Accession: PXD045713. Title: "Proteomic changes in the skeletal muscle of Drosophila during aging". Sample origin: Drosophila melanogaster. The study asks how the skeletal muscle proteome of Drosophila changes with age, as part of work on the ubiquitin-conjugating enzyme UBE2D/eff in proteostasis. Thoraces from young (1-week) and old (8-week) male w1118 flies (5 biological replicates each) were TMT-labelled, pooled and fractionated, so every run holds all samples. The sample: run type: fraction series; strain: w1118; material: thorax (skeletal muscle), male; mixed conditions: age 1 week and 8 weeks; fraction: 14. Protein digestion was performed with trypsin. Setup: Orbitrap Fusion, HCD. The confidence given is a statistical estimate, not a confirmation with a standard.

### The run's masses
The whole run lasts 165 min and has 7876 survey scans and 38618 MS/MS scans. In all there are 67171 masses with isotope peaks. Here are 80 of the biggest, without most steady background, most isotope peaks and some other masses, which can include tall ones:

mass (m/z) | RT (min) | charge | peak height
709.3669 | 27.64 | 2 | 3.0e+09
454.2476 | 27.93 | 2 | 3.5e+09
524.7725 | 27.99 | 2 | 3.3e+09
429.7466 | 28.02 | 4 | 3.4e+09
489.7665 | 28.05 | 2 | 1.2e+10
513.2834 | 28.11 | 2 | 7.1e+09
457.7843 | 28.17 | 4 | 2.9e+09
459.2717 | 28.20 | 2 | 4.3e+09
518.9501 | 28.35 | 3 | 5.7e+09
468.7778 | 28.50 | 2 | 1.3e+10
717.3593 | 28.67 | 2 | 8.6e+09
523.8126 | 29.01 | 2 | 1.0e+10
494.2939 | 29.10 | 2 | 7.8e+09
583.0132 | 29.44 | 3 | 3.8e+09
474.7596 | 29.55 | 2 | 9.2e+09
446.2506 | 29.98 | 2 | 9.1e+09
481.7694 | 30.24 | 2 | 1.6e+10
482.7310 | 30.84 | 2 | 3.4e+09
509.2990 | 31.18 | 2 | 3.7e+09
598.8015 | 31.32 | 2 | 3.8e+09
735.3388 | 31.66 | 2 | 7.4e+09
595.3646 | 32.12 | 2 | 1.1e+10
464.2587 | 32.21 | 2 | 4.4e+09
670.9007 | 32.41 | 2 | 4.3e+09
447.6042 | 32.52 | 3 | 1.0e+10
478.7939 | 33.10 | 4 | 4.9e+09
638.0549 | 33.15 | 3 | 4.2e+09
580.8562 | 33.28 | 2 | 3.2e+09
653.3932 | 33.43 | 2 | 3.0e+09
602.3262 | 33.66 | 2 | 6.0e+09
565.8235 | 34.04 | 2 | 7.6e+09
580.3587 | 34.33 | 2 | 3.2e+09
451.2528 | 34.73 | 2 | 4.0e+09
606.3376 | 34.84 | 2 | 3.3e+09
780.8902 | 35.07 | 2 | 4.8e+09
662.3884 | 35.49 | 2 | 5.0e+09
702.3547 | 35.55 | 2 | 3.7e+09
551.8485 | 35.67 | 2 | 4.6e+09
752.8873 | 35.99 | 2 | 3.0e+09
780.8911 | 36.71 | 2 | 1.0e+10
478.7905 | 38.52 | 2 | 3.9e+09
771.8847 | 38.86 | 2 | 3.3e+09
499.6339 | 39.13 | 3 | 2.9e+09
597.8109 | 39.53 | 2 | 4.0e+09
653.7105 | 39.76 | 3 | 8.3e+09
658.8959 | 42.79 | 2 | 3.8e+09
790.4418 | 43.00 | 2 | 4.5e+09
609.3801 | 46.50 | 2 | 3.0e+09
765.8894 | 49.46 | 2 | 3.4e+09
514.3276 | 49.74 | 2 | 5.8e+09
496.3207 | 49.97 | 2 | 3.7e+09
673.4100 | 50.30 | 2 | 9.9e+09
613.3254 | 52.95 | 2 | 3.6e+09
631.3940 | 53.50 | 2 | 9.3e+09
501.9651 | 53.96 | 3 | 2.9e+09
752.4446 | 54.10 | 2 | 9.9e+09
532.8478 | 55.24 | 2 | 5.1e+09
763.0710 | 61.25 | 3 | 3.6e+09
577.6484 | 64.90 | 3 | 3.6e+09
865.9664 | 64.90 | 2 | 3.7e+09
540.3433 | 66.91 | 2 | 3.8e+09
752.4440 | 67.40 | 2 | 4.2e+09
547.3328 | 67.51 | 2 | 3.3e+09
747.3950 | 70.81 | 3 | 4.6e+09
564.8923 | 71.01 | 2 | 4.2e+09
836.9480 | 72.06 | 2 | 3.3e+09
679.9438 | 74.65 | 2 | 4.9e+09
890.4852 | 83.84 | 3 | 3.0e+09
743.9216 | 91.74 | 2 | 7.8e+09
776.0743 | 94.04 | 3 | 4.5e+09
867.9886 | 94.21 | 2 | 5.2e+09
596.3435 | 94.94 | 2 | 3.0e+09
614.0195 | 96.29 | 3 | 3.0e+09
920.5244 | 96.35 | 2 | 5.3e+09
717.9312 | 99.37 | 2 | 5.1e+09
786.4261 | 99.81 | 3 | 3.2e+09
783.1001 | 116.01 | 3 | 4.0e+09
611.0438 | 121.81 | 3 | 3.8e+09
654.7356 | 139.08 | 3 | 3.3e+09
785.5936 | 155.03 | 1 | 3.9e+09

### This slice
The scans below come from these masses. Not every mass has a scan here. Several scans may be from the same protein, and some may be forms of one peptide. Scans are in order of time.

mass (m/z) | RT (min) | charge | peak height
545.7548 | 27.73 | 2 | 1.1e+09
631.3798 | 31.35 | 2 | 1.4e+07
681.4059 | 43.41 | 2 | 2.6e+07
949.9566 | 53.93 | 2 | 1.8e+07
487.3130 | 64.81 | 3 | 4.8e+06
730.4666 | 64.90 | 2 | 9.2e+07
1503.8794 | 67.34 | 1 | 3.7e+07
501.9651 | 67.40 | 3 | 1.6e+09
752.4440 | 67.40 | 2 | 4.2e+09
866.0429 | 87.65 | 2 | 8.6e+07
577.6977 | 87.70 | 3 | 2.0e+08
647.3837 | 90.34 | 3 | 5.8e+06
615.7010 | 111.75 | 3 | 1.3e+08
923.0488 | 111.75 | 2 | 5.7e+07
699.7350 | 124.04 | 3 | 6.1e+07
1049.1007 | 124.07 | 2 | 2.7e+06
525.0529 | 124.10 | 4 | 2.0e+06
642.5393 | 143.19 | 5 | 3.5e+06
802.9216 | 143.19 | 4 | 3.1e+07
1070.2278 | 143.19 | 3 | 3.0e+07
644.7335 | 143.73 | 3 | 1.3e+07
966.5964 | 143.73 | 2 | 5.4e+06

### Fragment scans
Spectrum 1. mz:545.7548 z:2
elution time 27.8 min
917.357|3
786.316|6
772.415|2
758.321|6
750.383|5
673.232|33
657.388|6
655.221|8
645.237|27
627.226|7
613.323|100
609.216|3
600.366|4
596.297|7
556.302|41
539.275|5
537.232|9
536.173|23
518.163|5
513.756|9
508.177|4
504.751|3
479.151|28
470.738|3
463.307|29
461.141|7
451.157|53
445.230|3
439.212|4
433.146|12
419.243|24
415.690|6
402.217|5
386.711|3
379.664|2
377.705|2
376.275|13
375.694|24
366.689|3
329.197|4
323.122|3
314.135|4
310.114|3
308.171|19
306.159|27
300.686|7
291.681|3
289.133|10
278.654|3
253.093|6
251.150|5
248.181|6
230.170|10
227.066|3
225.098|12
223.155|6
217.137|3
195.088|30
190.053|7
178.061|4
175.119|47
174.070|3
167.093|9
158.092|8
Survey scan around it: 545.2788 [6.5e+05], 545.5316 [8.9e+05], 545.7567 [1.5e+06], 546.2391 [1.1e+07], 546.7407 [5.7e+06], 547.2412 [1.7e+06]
Call: [+42.0106]-M[+15.9949]EDGHSK[+229.1629]
Match probability: 90%
Fragment assignments: b1 = 190.053, cleaved tag = 230.170, y4++ = 329.197, y1 = 376.275, y5-H2O++ = 377.705, y5++ = 386.711, y2 = 463.307, precursor-CH4SO++ = 513.756, y3 = 600.366, y4 = 657.388, y5 = 772.415

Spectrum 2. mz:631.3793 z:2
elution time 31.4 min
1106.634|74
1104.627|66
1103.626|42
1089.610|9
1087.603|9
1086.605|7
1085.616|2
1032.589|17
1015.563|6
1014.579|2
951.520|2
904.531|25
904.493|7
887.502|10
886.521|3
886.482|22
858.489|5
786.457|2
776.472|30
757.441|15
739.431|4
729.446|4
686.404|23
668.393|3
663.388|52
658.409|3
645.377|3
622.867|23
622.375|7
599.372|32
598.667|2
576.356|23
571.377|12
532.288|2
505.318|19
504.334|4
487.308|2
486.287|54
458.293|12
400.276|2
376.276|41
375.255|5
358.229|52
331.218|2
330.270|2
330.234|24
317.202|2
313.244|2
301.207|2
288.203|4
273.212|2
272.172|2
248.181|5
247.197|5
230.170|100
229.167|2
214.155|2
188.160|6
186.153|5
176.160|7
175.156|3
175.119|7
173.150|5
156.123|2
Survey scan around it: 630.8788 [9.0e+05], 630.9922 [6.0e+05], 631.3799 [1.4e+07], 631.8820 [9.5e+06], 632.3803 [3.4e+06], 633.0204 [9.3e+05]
Call: [+229.1629]-QQLSAEK[+229.1629]
Match probability: 99%
Fragment assignments: cleaved tag = 230.170, a1 = 330.234, b1 = 358.229, y1 = 376.276, a2 = 458.293, b2 = 486.287, y2-H2O = 487.308, y2 = 505.318, a3 = 571.377, y3 = 576.356, b3 = 599.372, precursor-H2O++ = 622.375, precursor-NH3++ = 622.867, y4-H2O = 645.377, a4 = 658.409, y4 = 663.388, b4-H2O = 668.393, b4 = 686.404, a5 = 729.446, b5-H2O = 739.431, b5 = 757.441, y5 = 776.472, a6 = 858.489, b6 = 886.482, y6-H2O = 886.521, y6-NH3 = 887.502, y6 = 904.531

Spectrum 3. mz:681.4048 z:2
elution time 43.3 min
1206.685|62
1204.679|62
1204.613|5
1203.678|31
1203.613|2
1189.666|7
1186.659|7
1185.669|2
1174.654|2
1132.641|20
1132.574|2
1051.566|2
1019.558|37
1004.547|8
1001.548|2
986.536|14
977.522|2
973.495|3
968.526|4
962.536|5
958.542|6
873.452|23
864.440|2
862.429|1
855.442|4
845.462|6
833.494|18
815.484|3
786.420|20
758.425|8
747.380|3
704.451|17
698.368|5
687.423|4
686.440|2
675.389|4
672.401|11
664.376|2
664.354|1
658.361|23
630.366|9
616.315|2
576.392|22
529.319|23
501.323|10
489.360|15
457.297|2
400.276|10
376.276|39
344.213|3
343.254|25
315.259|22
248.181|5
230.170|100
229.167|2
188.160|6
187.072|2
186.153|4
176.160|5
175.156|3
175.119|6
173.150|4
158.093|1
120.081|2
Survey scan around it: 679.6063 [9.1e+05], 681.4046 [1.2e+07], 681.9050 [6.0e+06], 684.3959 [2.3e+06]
Call: [+229.1629]-LGEEQSLK[+229.1629]
Match probability: 99%
Fragment assignments: GE internal = 187.072, cleaved tag = 230.170, a1 = 315.259, b1 = 343.254, y4-NH3++ = 344.213, y1 = 376.276, b2 = 400.276, y2 = 489.360, a3 = 501.323, b3 = 529.319, y3 = 576.392, a4 = 630.366, b4 = 658.361, precursor-H2O++ = 672.401, y4-H2O = 686.440, y4-NH3 = 687.423, y4 = 704.451, a5 = 758.425, b5 = 786.420, y5-H2O = 815.484, y5 = 833.494, a6 = 845.462, b6-H2O = 855.442, b6 = 873.452, a7 = 958.542, y6 = 962.536, b7-H2O = 968.526, b7 = 986.536, y7-H2O = 1001.548, y7 = 1019.558

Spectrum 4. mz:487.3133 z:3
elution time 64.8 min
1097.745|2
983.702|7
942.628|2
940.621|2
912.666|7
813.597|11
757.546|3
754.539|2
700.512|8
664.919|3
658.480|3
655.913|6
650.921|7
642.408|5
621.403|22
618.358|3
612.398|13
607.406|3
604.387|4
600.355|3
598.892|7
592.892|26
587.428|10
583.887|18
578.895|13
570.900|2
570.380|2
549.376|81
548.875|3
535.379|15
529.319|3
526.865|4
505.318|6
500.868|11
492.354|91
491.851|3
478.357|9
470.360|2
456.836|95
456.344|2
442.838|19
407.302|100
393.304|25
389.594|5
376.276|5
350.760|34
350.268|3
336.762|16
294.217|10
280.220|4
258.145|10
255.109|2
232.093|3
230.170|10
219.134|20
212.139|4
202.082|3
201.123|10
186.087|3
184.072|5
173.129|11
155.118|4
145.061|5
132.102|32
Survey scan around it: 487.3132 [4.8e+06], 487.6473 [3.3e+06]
Call: [+229.1629]-K[+229.1629]IIVANSGSL
Match probability: 99%
Fragment assignments: y1 = 132.102, SG internal = 145.061, NS-H2O internal = 184.072, AN internal = 186.087, y2-H2O = 201.123, NS internal = 202.082, y2 = 219.134, cleaved tag = 230.170, SGS internal = 232.093, y3-H2O = 258.145, b1++ = 294.217, b2++ = 350.760, b3++ = 407.302, b4++ = 456.836, b5++ = 492.354, b6++ = 549.376, b7-H2O++ = 583.887, b1 = 587.428, b7++ = 592.892, b8-H2O++ = 612.398, b8++ = 621.403, b9-H2O++ = 655.913, b9++ = 664.919, b2 = 700.512, b3 = 813.597, b4 = 912.666, b5 = 983.702, b6 = 1097.745

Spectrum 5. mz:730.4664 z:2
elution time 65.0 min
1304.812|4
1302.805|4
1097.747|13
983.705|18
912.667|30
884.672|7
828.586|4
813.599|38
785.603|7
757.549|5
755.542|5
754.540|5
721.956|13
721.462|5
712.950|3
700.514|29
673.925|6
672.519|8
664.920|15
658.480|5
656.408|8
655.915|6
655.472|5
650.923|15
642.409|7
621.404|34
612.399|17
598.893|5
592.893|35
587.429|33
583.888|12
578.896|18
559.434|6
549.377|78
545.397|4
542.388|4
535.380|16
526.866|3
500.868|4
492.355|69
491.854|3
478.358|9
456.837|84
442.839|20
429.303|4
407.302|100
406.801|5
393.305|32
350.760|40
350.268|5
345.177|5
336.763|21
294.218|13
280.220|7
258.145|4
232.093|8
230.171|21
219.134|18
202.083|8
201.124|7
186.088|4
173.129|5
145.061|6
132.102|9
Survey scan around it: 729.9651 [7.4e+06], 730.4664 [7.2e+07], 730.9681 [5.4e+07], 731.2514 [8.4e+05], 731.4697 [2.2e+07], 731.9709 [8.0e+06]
Same neutral mass as scan 4, at another charge and at about the same time. Shared peaks include scan 4's b5++, b6, b6++, b7++, b8++, b9++, y1 and y2.
Call: [+229.1629]-K[+229.1629]IIVANSGSL
Match probability: 99%
Fragment assignments: y1 = 132.102, SG internal = 145.061, AN internal = 186.088, y2-H2O = 201.124, NS internal = 202.083, y2 = 219.134, cleaved tag = 230.171, SGS internal = 232.093, y3-H2O = 258.145, y4-H2O = 345.177, b5++ = 492.355, b6++ = 549.377, a1 = 559.434, b7-H2O++ = 583.888, b1 = 587.429, b7++ = 592.893, b8-H2O++ = 612.399, b8++ = 621.404, b9-H2O++ = 655.915, b9-NH3++ = 656.408, b9++ = 664.920, a2 = 672.519, b2 = 700.514, precursor-H2O++ = 721.462, precursor-NH3++ = 721.956, a3 = 785.603, b3 = 813.599, a4 = 884.672, b4 = 912.667, b5 = 983.705, b6 = 1097.747

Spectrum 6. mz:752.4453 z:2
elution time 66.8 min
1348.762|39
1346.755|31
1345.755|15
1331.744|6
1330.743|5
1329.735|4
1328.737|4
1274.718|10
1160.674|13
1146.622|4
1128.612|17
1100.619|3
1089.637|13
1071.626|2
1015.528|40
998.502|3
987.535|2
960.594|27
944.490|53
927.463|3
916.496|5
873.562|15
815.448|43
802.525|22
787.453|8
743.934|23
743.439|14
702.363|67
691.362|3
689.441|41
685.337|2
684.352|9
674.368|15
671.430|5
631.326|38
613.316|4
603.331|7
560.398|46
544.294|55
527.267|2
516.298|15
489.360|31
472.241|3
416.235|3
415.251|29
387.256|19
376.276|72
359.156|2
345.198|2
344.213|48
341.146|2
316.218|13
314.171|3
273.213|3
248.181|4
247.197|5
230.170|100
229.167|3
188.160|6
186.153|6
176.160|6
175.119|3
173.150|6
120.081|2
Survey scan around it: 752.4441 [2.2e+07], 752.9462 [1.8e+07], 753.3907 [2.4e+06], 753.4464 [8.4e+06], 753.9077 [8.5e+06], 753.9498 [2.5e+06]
Call: [+229.1629]-NAESAIEALK[+229.1629]
Match probability: 99%
Fragment assignments: cleaved tag = 230.170, AIE internal = 314.171, a1 = 316.218, b1 = 344.213, AESA internal = 359.156, y1 = 376.276, a2 = 387.256, b2 = 415.251, y2 = 489.360, a3 = 516.298, b3-NH3 = 527.267, b3 = 544.294, y3 = 560.398, a4 = 603.331, b4-H2O = 613.316, b4 = 631.326, y4-H2O = 671.430, a5 = 674.368, b5-H2O = 684.352, b5-NH3 = 685.337, y4 = 689.441, b5 = 702.363, precursor-H2O++ = 743.439, precursor-NH3++ = 743.934, a6 = 787.453, y5 = 802.525, b6 = 815.448, y6 = 873.562, a7 = 916.496, b7-NH3 = 927.463, b7 = 944.490, y7 = 960.594, a8 = 987.535, b8-NH3 = 998.502, b8 = 1015.528, y8-H2O = 1071.626, y8 = 1089.637, a9 = 1100.619, b9 = 1128.612, y9 = 1160.674

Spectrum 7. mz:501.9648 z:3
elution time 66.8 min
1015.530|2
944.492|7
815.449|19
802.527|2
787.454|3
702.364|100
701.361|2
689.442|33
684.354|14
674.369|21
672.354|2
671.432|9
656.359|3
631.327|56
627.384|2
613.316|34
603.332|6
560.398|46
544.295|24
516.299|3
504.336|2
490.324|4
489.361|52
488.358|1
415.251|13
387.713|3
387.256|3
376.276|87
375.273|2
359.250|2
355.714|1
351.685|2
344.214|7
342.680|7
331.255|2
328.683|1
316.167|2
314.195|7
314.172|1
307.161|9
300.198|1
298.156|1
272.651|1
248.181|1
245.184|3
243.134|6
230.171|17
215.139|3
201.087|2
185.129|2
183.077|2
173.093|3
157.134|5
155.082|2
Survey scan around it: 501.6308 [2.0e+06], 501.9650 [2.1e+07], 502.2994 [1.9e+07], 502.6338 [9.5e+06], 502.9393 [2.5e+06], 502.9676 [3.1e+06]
The same neutral mass as scan 6, in a different charge state and at about the same time. The peaks in common include that scan's b6, b7, b8, y1, y2, y3, y4 and y5.
Call: [+229.1629]-NAESAIEALK[+229.1629]
Match probability: 99%
Fragment assignments: AI-CO internal = 157.134, AE-CO internal = 173.093, AE-H2O internal = 183.077, AI internal = 185.129, AE internal = 201.087, IE-CO internal = 215.139, cleaved tag = 230.171, IE internal = 243.134, y2++ = 245.184, AIE internal = 314.172, b1 = 344.214, y1-NH3 = 359.250, y1 = 376.276, a2 = 387.256, b2 = 415.251, y2 = 489.361, a3 = 516.299, b3 = 544.295, y3 = 560.398, a4 = 603.332, b4-H2O = 613.316, b4 = 631.327, y4-H2O = 671.432, a5 = 674.369, b5-H2O = 684.354, y4 = 689.442, b5 = 702.364, a6 = 787.454, y5 = 802.527, b6 = 815.449, b7 = 944.492, b8 = 1015.530

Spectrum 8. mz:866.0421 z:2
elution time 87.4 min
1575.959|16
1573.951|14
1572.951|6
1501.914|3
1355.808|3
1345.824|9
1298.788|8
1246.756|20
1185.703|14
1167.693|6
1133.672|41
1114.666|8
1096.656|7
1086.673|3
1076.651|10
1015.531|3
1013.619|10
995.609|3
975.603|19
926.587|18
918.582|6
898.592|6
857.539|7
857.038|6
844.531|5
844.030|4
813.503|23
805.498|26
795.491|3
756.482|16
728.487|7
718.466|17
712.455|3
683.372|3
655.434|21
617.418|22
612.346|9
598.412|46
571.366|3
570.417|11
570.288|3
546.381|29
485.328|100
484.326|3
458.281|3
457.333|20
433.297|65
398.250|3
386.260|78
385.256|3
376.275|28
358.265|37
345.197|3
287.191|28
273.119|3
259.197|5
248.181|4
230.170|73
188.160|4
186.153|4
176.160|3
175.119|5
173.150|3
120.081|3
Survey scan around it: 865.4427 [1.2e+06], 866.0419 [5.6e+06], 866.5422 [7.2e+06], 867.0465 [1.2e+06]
Call: [+229.1629]-GVVIGTGLSTAIGK[+229.1629]
Match probability: 99%
Fragment assignments: cleaved tag = 230.170, a1 = 259.197, b1 = 287.191, a2 = 358.265, y1 = 376.275, b2 = 386.260, y2 = 433.297, a3 = 457.333, b3 = 485.328, y3 = 546.381, a4 = 570.417, b4 = 598.412, y4 = 617.418, b5 = 655.434, y5 = 718.466, a6 = 728.487, b6 = 756.482, b7-H2O = 795.491, y6 = 805.498, b7 = 813.503, precursor-H2O++ = 857.038, precursor-H2O++ iso1 = 857.539, a8 = 898.592, y7 = 918.582, b8 = 926.587, y8 = 975.603, b9-H2O = 995.609, b9 = 1013.619, y9 = 1076.651, a10 = 1086.673, b10-H2O = 1096.656, b10 = 1114.666, y10 = 1133.672, b11-H2O = 1167.693, b11 = 1185.703, y11 = 1246.756, b12 = 1298.788, y12 = 1345.824, b13 = 1355.808

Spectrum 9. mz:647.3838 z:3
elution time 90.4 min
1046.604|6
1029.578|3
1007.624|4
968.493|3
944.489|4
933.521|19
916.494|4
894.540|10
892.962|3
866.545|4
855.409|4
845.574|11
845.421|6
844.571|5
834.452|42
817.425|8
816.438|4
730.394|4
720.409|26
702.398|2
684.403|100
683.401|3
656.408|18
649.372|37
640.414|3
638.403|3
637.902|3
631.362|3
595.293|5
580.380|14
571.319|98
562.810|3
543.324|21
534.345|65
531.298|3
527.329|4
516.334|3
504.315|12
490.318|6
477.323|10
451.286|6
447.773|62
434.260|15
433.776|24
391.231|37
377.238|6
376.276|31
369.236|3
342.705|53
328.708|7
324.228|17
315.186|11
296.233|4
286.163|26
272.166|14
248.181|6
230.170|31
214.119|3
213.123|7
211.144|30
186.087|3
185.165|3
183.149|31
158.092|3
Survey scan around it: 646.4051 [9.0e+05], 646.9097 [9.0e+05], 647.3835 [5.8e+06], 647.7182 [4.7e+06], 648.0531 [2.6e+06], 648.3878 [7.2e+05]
Call: [+229.1629]-FGHLPLLVNADGTK[+229.1629]
Match probability: 99%
Fragment assignments: NA-CO internal = 158.092, LP-CO internal = 183.149, NA internal = 186.087, LP internal = 211.144, VN internal = 214.119, cleaved tag = 230.170, b3++ = 286.163, LPL internal = 324.228, b4++ = 342.705, y1 = 376.276, b1 = 377.238, b5++ = 391.231, b2 = 434.260, b6++ = 447.773, y2 = 477.323, b7++ = 504.315, y3-H2O = 516.334, y3 = 534.345, a3 = 543.324, b3 = 571.319, y4-H2O = 631.362, y4 = 649.372, a4 = 656.408, b4 = 684.403, y5-H2O = 702.398, y5 = 720.409, y6-H2O = 816.438, y6-NH3 = 817.425, y6 = 834.452, a6 = 866.545, b6 = 894.540, y7-NH3 = 916.494, y7 = 933.521, b7 = 1007.624, y8-NH3 = 1029.578, y8 = 1046.604

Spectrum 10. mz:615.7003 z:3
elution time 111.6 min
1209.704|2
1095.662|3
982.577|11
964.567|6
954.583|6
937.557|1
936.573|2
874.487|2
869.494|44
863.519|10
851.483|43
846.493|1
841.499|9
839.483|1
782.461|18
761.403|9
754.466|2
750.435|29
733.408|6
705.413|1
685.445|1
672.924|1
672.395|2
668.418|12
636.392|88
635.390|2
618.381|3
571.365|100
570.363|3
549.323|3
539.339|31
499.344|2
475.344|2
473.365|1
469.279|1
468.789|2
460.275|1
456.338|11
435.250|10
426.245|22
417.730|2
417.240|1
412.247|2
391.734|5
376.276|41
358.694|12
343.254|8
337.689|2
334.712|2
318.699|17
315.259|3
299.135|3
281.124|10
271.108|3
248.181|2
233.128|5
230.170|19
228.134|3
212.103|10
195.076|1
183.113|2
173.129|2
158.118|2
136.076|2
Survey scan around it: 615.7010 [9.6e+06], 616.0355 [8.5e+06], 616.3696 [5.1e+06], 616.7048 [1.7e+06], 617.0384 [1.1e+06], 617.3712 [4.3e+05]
Call: [+229.1629]-LLDPNSILNPYK[+229.1629]
Match probability: 99%
Fragment assignments: imm Y = 136.076, PN internal = 212.103, LN internal = 228.134, cleaved tag = 230.170, PNS-H2O internal = 281.124, PNS internal = 299.135, a1 = 315.259, y3++ = 318.699, b1 = 343.254, y1 = 376.276, b2 = 456.338, y2 = 539.339, b3 = 571.365, y3-H2O = 618.381, y3 = 636.392, b4 = 668.418, y4-NH3 = 733.408, y4 = 750.435, a5 = 754.466, b5 = 782.461, a6 = 841.499, y5-NH3 = 846.493, b6-H2O = 851.483, y5 = 863.519, b6 = 869.494, a7 = 954.583, b7-H2O = 964.567, b7 = 982.577, b8 = 1095.662, b9 = 1209.704

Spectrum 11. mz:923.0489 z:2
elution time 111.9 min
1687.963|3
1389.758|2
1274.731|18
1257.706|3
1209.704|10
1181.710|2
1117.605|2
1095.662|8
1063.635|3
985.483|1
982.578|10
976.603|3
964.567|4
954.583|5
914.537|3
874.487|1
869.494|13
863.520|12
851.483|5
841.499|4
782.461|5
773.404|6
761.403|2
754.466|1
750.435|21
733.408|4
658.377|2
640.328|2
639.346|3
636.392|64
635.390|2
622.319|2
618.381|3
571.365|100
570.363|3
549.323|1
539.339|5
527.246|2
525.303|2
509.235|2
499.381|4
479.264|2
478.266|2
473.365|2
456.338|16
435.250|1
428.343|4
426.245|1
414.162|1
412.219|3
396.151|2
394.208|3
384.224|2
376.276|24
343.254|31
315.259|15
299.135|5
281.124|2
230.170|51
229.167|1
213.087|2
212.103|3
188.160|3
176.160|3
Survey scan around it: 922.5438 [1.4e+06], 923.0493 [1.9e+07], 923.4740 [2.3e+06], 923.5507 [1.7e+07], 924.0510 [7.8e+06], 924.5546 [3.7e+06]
Same neutral mass as scan 10, at another charge and at about the same time. The peaks in common include that scan's b7, b8, b9, y1, y2, y3, y4 and y5.
Call: [+229.1629]-LLDPNSILNPYK[+229.1629]
Match probability: 99%
Fragment assignments: PN internal = 212.103, DP internal = 213.087, cleaved tag = 230.170, PNS-H2O internal = 281.124, PNS internal = 299.135, a1 = 315.259, b1 = 343.254, y1 = 376.276, PNSI internal = 412.219, DPNS internal = 414.162, a2 = 428.343, b2 = 456.338, PNSIL internal = 525.303, y2 = 539.339, b3 = 571.365, y3-H2O = 618.381, y3 = 636.392, PNSILN internal = 639.346, y4-NH3 = 733.408, y4 = 750.435, a5 = 754.466, b5 = 782.461, a6 = 841.499, b6-H2O = 851.483, y5 = 863.520, b6 = 869.494, precursor-NH3++ = 914.537, a7 = 954.583, b7-H2O = 964.567, y6 = 976.603, b7 = 982.578, y7 = 1063.635, b8 = 1095.662, a9 = 1181.710, b9 = 1209.704, y9-NH3 = 1257.706, y9 = 1274.731, y10 = 1389.758

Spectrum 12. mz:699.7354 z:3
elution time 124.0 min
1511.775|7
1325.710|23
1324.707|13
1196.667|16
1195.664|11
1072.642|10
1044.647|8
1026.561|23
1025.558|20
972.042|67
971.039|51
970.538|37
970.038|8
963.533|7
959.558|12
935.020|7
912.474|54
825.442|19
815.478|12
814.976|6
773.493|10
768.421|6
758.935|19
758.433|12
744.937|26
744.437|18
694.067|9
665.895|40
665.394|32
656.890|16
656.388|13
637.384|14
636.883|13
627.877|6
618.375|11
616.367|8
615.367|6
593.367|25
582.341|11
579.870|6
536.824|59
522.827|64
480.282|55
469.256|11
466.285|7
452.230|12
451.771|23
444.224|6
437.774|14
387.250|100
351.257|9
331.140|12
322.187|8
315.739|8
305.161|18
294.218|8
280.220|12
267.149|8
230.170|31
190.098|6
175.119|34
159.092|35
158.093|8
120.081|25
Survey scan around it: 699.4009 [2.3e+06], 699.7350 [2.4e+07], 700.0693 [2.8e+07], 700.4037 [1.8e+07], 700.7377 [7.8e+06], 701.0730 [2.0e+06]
Call: [+229.1629]-K[+229.1629]ADEGLISGWLFFR
Match probability: 99%
Fragment assignments: imm F = 120.081, y1-NH3 = 158.093, imm W = 159.092, y1 = 175.119, cleaved tag = 230.170, b1++ = 294.218, y2-NH3 = 305.161, y2 = 322.187, SGW internal = 331.140, b3++ = 387.250, ISGW internal = 444.224, b4++ = 451.771, y3-NH3 = 452.230, y3 = 469.256, b5++ = 480.282, b6++ = 536.824, y4 = 582.341, b7++ = 593.367, b8-H2O++ = 627.877, b8++ = 636.883, b8++ iso1 = 637.384, b9-H2O++ = 656.388, b9-H2O++ iso1 = 656.890, b9++ = 665.394, b9++ iso1 = 665.895, precursor-NH3+++ = 694.067, b10++ = 758.433, b10++ iso1 = 758.935, y5 = 768.421, b3 = 773.493, b11++ = 814.976, b11++ iso1 = 815.478, y6 = 825.442, y7 = 912.474, b5 = 959.558, y8 = 1025.558, y8 iso1 = 1026.561, a6 = 1044.647, b6 = 1072.642, y10 = 1195.664, y10 iso1 = 1196.667, y11 = 1324.707

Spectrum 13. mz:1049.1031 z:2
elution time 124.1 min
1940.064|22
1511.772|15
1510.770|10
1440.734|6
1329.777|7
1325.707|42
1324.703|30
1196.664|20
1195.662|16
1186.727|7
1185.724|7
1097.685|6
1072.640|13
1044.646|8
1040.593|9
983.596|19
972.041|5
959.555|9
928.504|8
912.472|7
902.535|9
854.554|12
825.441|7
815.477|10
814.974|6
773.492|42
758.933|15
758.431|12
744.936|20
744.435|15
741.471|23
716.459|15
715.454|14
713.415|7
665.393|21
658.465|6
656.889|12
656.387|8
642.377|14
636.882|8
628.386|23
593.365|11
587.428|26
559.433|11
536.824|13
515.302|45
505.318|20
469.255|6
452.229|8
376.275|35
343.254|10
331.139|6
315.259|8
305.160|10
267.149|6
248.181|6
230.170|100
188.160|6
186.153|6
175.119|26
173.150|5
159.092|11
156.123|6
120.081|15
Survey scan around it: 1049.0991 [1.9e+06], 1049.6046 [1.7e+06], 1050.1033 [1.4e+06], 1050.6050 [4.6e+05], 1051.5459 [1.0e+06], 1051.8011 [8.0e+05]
Same neutral mass as scan 12, at another charge and at about the same time. The peaks in common include that scan's b10++, b11++, y1, y3, y6, y7, y10 and y11.
Call: [+229.1629]-K[+229.1629]ADEGLISGWLFFR
Match probability: 99%
Fragment assignments: imm F = 120.081, imm W = 159.092, y1 = 175.119, cleaved tag = 230.170, y2-NH3 = 305.160, SGW internal = 331.139, y3-NH3 = 452.229, y3 = 469.255, a1 = 559.433, b1 = 587.428, b7++ = 593.365, b8++ = 636.882, b9-H2O++ = 656.387, b9-H2O++ iso1 = 656.889, b2 = 658.465, b9++ = 665.393, b10++ = 758.431, b10++ iso1 = 758.933, b3 = 773.492, b11++ = 814.974, b11++ iso1 = 815.477, y6 = 825.441, b4 = 902.535, y7 = 912.472, b5 = 959.555, precursor-NH3++ = 1040.593, a6 = 1044.646, b6 = 1072.640, b7 = 1185.724, b7 iso1 = 1186.727, y10 = 1195.662, y10 iso1 = 1196.664, y11 = 1324.703, y11 iso1 = 1325.707, b9 = 1329.777, y13 = 1510.770, y13 iso1 = 1511.772

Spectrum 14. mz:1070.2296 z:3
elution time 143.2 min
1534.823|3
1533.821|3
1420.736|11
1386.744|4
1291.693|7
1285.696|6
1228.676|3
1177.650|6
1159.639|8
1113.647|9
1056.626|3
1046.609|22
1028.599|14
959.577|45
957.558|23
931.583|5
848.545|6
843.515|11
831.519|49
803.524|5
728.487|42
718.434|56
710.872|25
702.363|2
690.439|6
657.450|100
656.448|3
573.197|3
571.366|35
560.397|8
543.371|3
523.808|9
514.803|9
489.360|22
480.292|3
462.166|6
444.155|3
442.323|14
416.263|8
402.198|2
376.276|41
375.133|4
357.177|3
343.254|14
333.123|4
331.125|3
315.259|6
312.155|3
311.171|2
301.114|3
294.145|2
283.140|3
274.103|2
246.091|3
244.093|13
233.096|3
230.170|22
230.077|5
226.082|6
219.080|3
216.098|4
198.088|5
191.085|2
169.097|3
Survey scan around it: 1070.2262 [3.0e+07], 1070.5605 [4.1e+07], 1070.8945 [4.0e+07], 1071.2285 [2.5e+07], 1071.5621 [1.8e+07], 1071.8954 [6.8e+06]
Call: [+229.1629]-IVEFLQSMNEISAMTGDGVNDAPALK[+229.1629]
Match probability: 99%
Fragment assignments: AP internal = 169.097, SM-CO internal = 191.085, QS-H2O internal = 198.088, QS internal = 216.098, SM internal = 219.080, NE-H2O internal = 226.082, ND internal = 230.077, cleaved tag = 230.170, MT internal = 233.096, NE internal = 244.093, MN internal = 246.091, TGD internal = 274.103, NDA internal = 301.114, a1 = 315.259, TGDG internal = 331.125, SMN internal = 333.123, b1 = 343.254, NEI internal = 357.177, MNE internal = 375.133, y1 = 376.276, b2 = 442.323, SMNE internal = 462.166, y2 = 489.360, a3 = 543.371, y3 = 560.397, b3 = 571.366, y4 = 657.450, a4 = 690.439, b4 = 718.434, y5 = 728.487, a5 = 803.524, b5 = 831.519, y6 = 843.515, a6 = 931.583, y7 = 957.558, b6 = 959.577, b7-H2O = 1028.599, b7 = 1046.609, y8 = 1056.626, y9 = 1113.647, b8-H2O = 1159.639, b8 = 1177.650, y10 = 1228.676, y11 = 1285.696, b9 = 1291.693, y12 = 1386.744, b10 = 1420.736, b11 = 1533.821, b11 iso1 = 1534.823

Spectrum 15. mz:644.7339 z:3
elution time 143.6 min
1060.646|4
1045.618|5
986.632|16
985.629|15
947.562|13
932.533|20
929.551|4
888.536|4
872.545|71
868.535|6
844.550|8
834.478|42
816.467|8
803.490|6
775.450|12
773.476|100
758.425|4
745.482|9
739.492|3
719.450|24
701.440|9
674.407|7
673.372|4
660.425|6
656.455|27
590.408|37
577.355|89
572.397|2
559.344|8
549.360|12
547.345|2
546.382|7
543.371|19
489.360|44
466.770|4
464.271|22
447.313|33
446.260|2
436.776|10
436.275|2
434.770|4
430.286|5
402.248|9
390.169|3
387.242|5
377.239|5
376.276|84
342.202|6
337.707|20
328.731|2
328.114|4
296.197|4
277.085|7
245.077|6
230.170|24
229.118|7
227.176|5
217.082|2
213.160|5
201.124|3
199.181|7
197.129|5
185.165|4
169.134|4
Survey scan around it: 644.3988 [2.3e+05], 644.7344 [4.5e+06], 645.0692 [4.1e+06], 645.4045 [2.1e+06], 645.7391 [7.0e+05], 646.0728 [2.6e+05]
Call: [+229.1629]-FSIPVVLLDETLK[+229.1629]
Match probability: 99%
Fragment assignments: PV-CO internal = 169.134, VL-CO internal = 185.165, PV internal = 197.129, LL-CO internal = 199.181, SI internal = 201.124, VL internal = 213.160, DE-CO internal = 217.082, LL internal = 227.176, LD internal = 229.118, cleaved tag = 230.170, DE internal = 245.077, PVV internal = 296.197, LLD internal = 342.202, y1 = 376.276, b1 = 377.239, a2 = 436.275, b2-H2O = 446.260, b2 = 464.271, y2 = 489.360, a3 = 549.360, b3-H2O = 559.344, y3-H2O = 572.397, b3 = 577.355, y3 = 590.408, b4 = 674.407, y4-H2O = 701.440, y4 = 719.450, a5 = 745.482, b5 = 773.476, y5-H2O = 816.467, y5 = 834.478, a6 = 844.550, b6 = 872.545, y6-H2O = 929.551, y6 = 947.562, b7 = 985.629, b7 iso1 = 986.632, y7 = 1060.646

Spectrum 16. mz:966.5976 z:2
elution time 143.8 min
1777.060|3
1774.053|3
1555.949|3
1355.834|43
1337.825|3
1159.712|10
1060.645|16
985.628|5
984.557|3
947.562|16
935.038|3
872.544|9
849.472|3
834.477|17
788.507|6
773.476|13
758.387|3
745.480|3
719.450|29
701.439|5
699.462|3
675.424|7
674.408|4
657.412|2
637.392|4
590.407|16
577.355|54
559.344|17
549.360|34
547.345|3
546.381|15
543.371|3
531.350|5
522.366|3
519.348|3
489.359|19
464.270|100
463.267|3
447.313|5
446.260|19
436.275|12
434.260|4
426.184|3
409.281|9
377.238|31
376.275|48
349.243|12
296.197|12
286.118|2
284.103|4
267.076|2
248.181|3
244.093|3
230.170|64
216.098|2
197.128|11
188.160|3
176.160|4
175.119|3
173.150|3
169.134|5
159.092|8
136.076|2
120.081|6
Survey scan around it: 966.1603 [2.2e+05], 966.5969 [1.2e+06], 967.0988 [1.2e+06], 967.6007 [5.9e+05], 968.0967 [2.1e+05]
The same neutral mass as scan 15, at another charge and at about the same time. The peaks in common include scan 15's b7, y1, y2, y3, y4, y5, y6 and y7.
Call: [+229.1629]-FSIPVVLLDETLK[+229.1629]
Match probability: 99%
Fragment assignments: imm F = 120.081, PV-CO internal = 169.134, PV internal = 197.128, cleaved tag = 230.170, PVV internal = 296.197, a1 = 349.243, y1 = 376.275, b1 = 377.238, IPVV internal = 409.281, a2 = 436.275, b2-H2O = 446.260, b2 = 464.270, y2 = 489.359, PVVLL internal = 522.366, a3 = 549.360, b3-H2O = 559.344, b3 = 577.355, y3 = 590.407, PVVLLD internal = 637.392, b4 = 674.408, y4-H2O = 701.439, y4 = 719.450, a5 = 745.480, b5 = 773.476, y5 = 834.477, b6 = 872.544, y6 = 947.562, b7 = 985.628, y7 = 1060.645, y8 = 1159.712, y10-H2O = 1337.825, y10 = 1355.834, y12 = 1555.949

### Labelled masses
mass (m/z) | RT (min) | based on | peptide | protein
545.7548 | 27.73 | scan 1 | [+42.0106]-M[+15.9949]EDGHSK[+229.1629] | SERCA
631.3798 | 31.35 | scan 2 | [+229.1629]-QQLSAEK[+229.1629] | p115
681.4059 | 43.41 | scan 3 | [+229.1629]-LGEEQSLK[+229.1629] | p115
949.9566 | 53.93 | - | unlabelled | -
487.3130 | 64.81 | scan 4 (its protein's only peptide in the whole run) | [+229.1629]-K[+229.1629]IIVANSGSL | Cyp1 (rests on one peptide)
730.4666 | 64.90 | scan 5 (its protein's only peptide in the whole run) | [+229.1629]-K[+229.1629]IIVANSGSL | Cyp1 (rests on one peptide)
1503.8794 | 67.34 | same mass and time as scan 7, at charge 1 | [+229.1629]-NAESAIEALK[+229.1629] | SERCA
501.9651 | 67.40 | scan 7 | [+229.1629]-NAESAIEALK[+229.1629] | SERCA
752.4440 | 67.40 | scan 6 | [+229.1629]-NAESAIEALK[+229.1629] | SERCA
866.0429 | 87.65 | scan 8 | [+229.1629]-GVVIGTGLSTAIGK[+229.1629] | SERCA
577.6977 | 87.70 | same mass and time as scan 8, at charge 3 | [+229.1629]-GVVIGTGLSTAIGK[+229.1629] | SERCA
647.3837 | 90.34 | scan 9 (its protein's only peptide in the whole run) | [+229.1629]-FGHLPLLVNADGTK[+229.1629] | Nondiscriminating glutamyl-tRNA synthetase EARS2, mitochondrial (B5RJ44) (rests on one peptide)
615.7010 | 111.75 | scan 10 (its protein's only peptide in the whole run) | [+229.1629]-LLDPNSILNPYK[+229.1629] | D-2-hydroxyglutarate dehydrogenase, mitochondrial (A0A0F6QCQ6) (rests on one peptide)
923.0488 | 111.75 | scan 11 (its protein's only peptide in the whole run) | [+229.1629]-LLDPNSILNPYK[+229.1629] | D-2-hydroxyglutarate dehydrogenase, mitochondrial (A0A0F6QCQ6) (rests on one peptide)
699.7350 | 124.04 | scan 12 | [+229.1629]-K[+229.1629]ADEGLISGWLFFR | SERCA
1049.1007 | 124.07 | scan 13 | [+229.1629]-K[+229.1629]ADEGLISGWLFFR | SERCA
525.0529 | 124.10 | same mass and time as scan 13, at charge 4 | [+229.1629]-K[+229.1629]ADEGLISGWLFFR | SERCA
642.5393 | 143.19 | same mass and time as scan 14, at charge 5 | [+229.1629]-IVEFLQSMNEISAMTGDGVNDAPALK[+229.1629] | SERCA
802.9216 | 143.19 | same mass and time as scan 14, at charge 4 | [+229.1629]-IVEFLQSMNEISAMTGDGVNDAPALK[+229.1629] | SERCA
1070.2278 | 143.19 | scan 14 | [+229.1629]-IVEFLQSMNEISAMTGDGVNDAPALK[+229.1629] | SERCA
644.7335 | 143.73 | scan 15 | [+229.1629]-FSIPVVLLDETLK[+229.1629] | SERCA
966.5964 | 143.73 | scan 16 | [+229.1629]-FSIPVVLLDETLK[+229.1629] | SERCA

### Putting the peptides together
- Scans 1, 6, 7, 8, 12, 13, 14, 15 and 16: 6 peptides of Calcium-transporting ATPase sarcoplasmic/endoplasmic reticulum type (SERCA, P22700). These scans cover residues 1-7, 111-120, 221-234, 687-712, 823-836 and 973-985 of its 1020 residues.
- Scans 2 and 3: 2 peptides of General vesicular transport factor p115 (p115, Q9W3N6). These scans cover residues 692-699 and 762-768 of its 836 residues.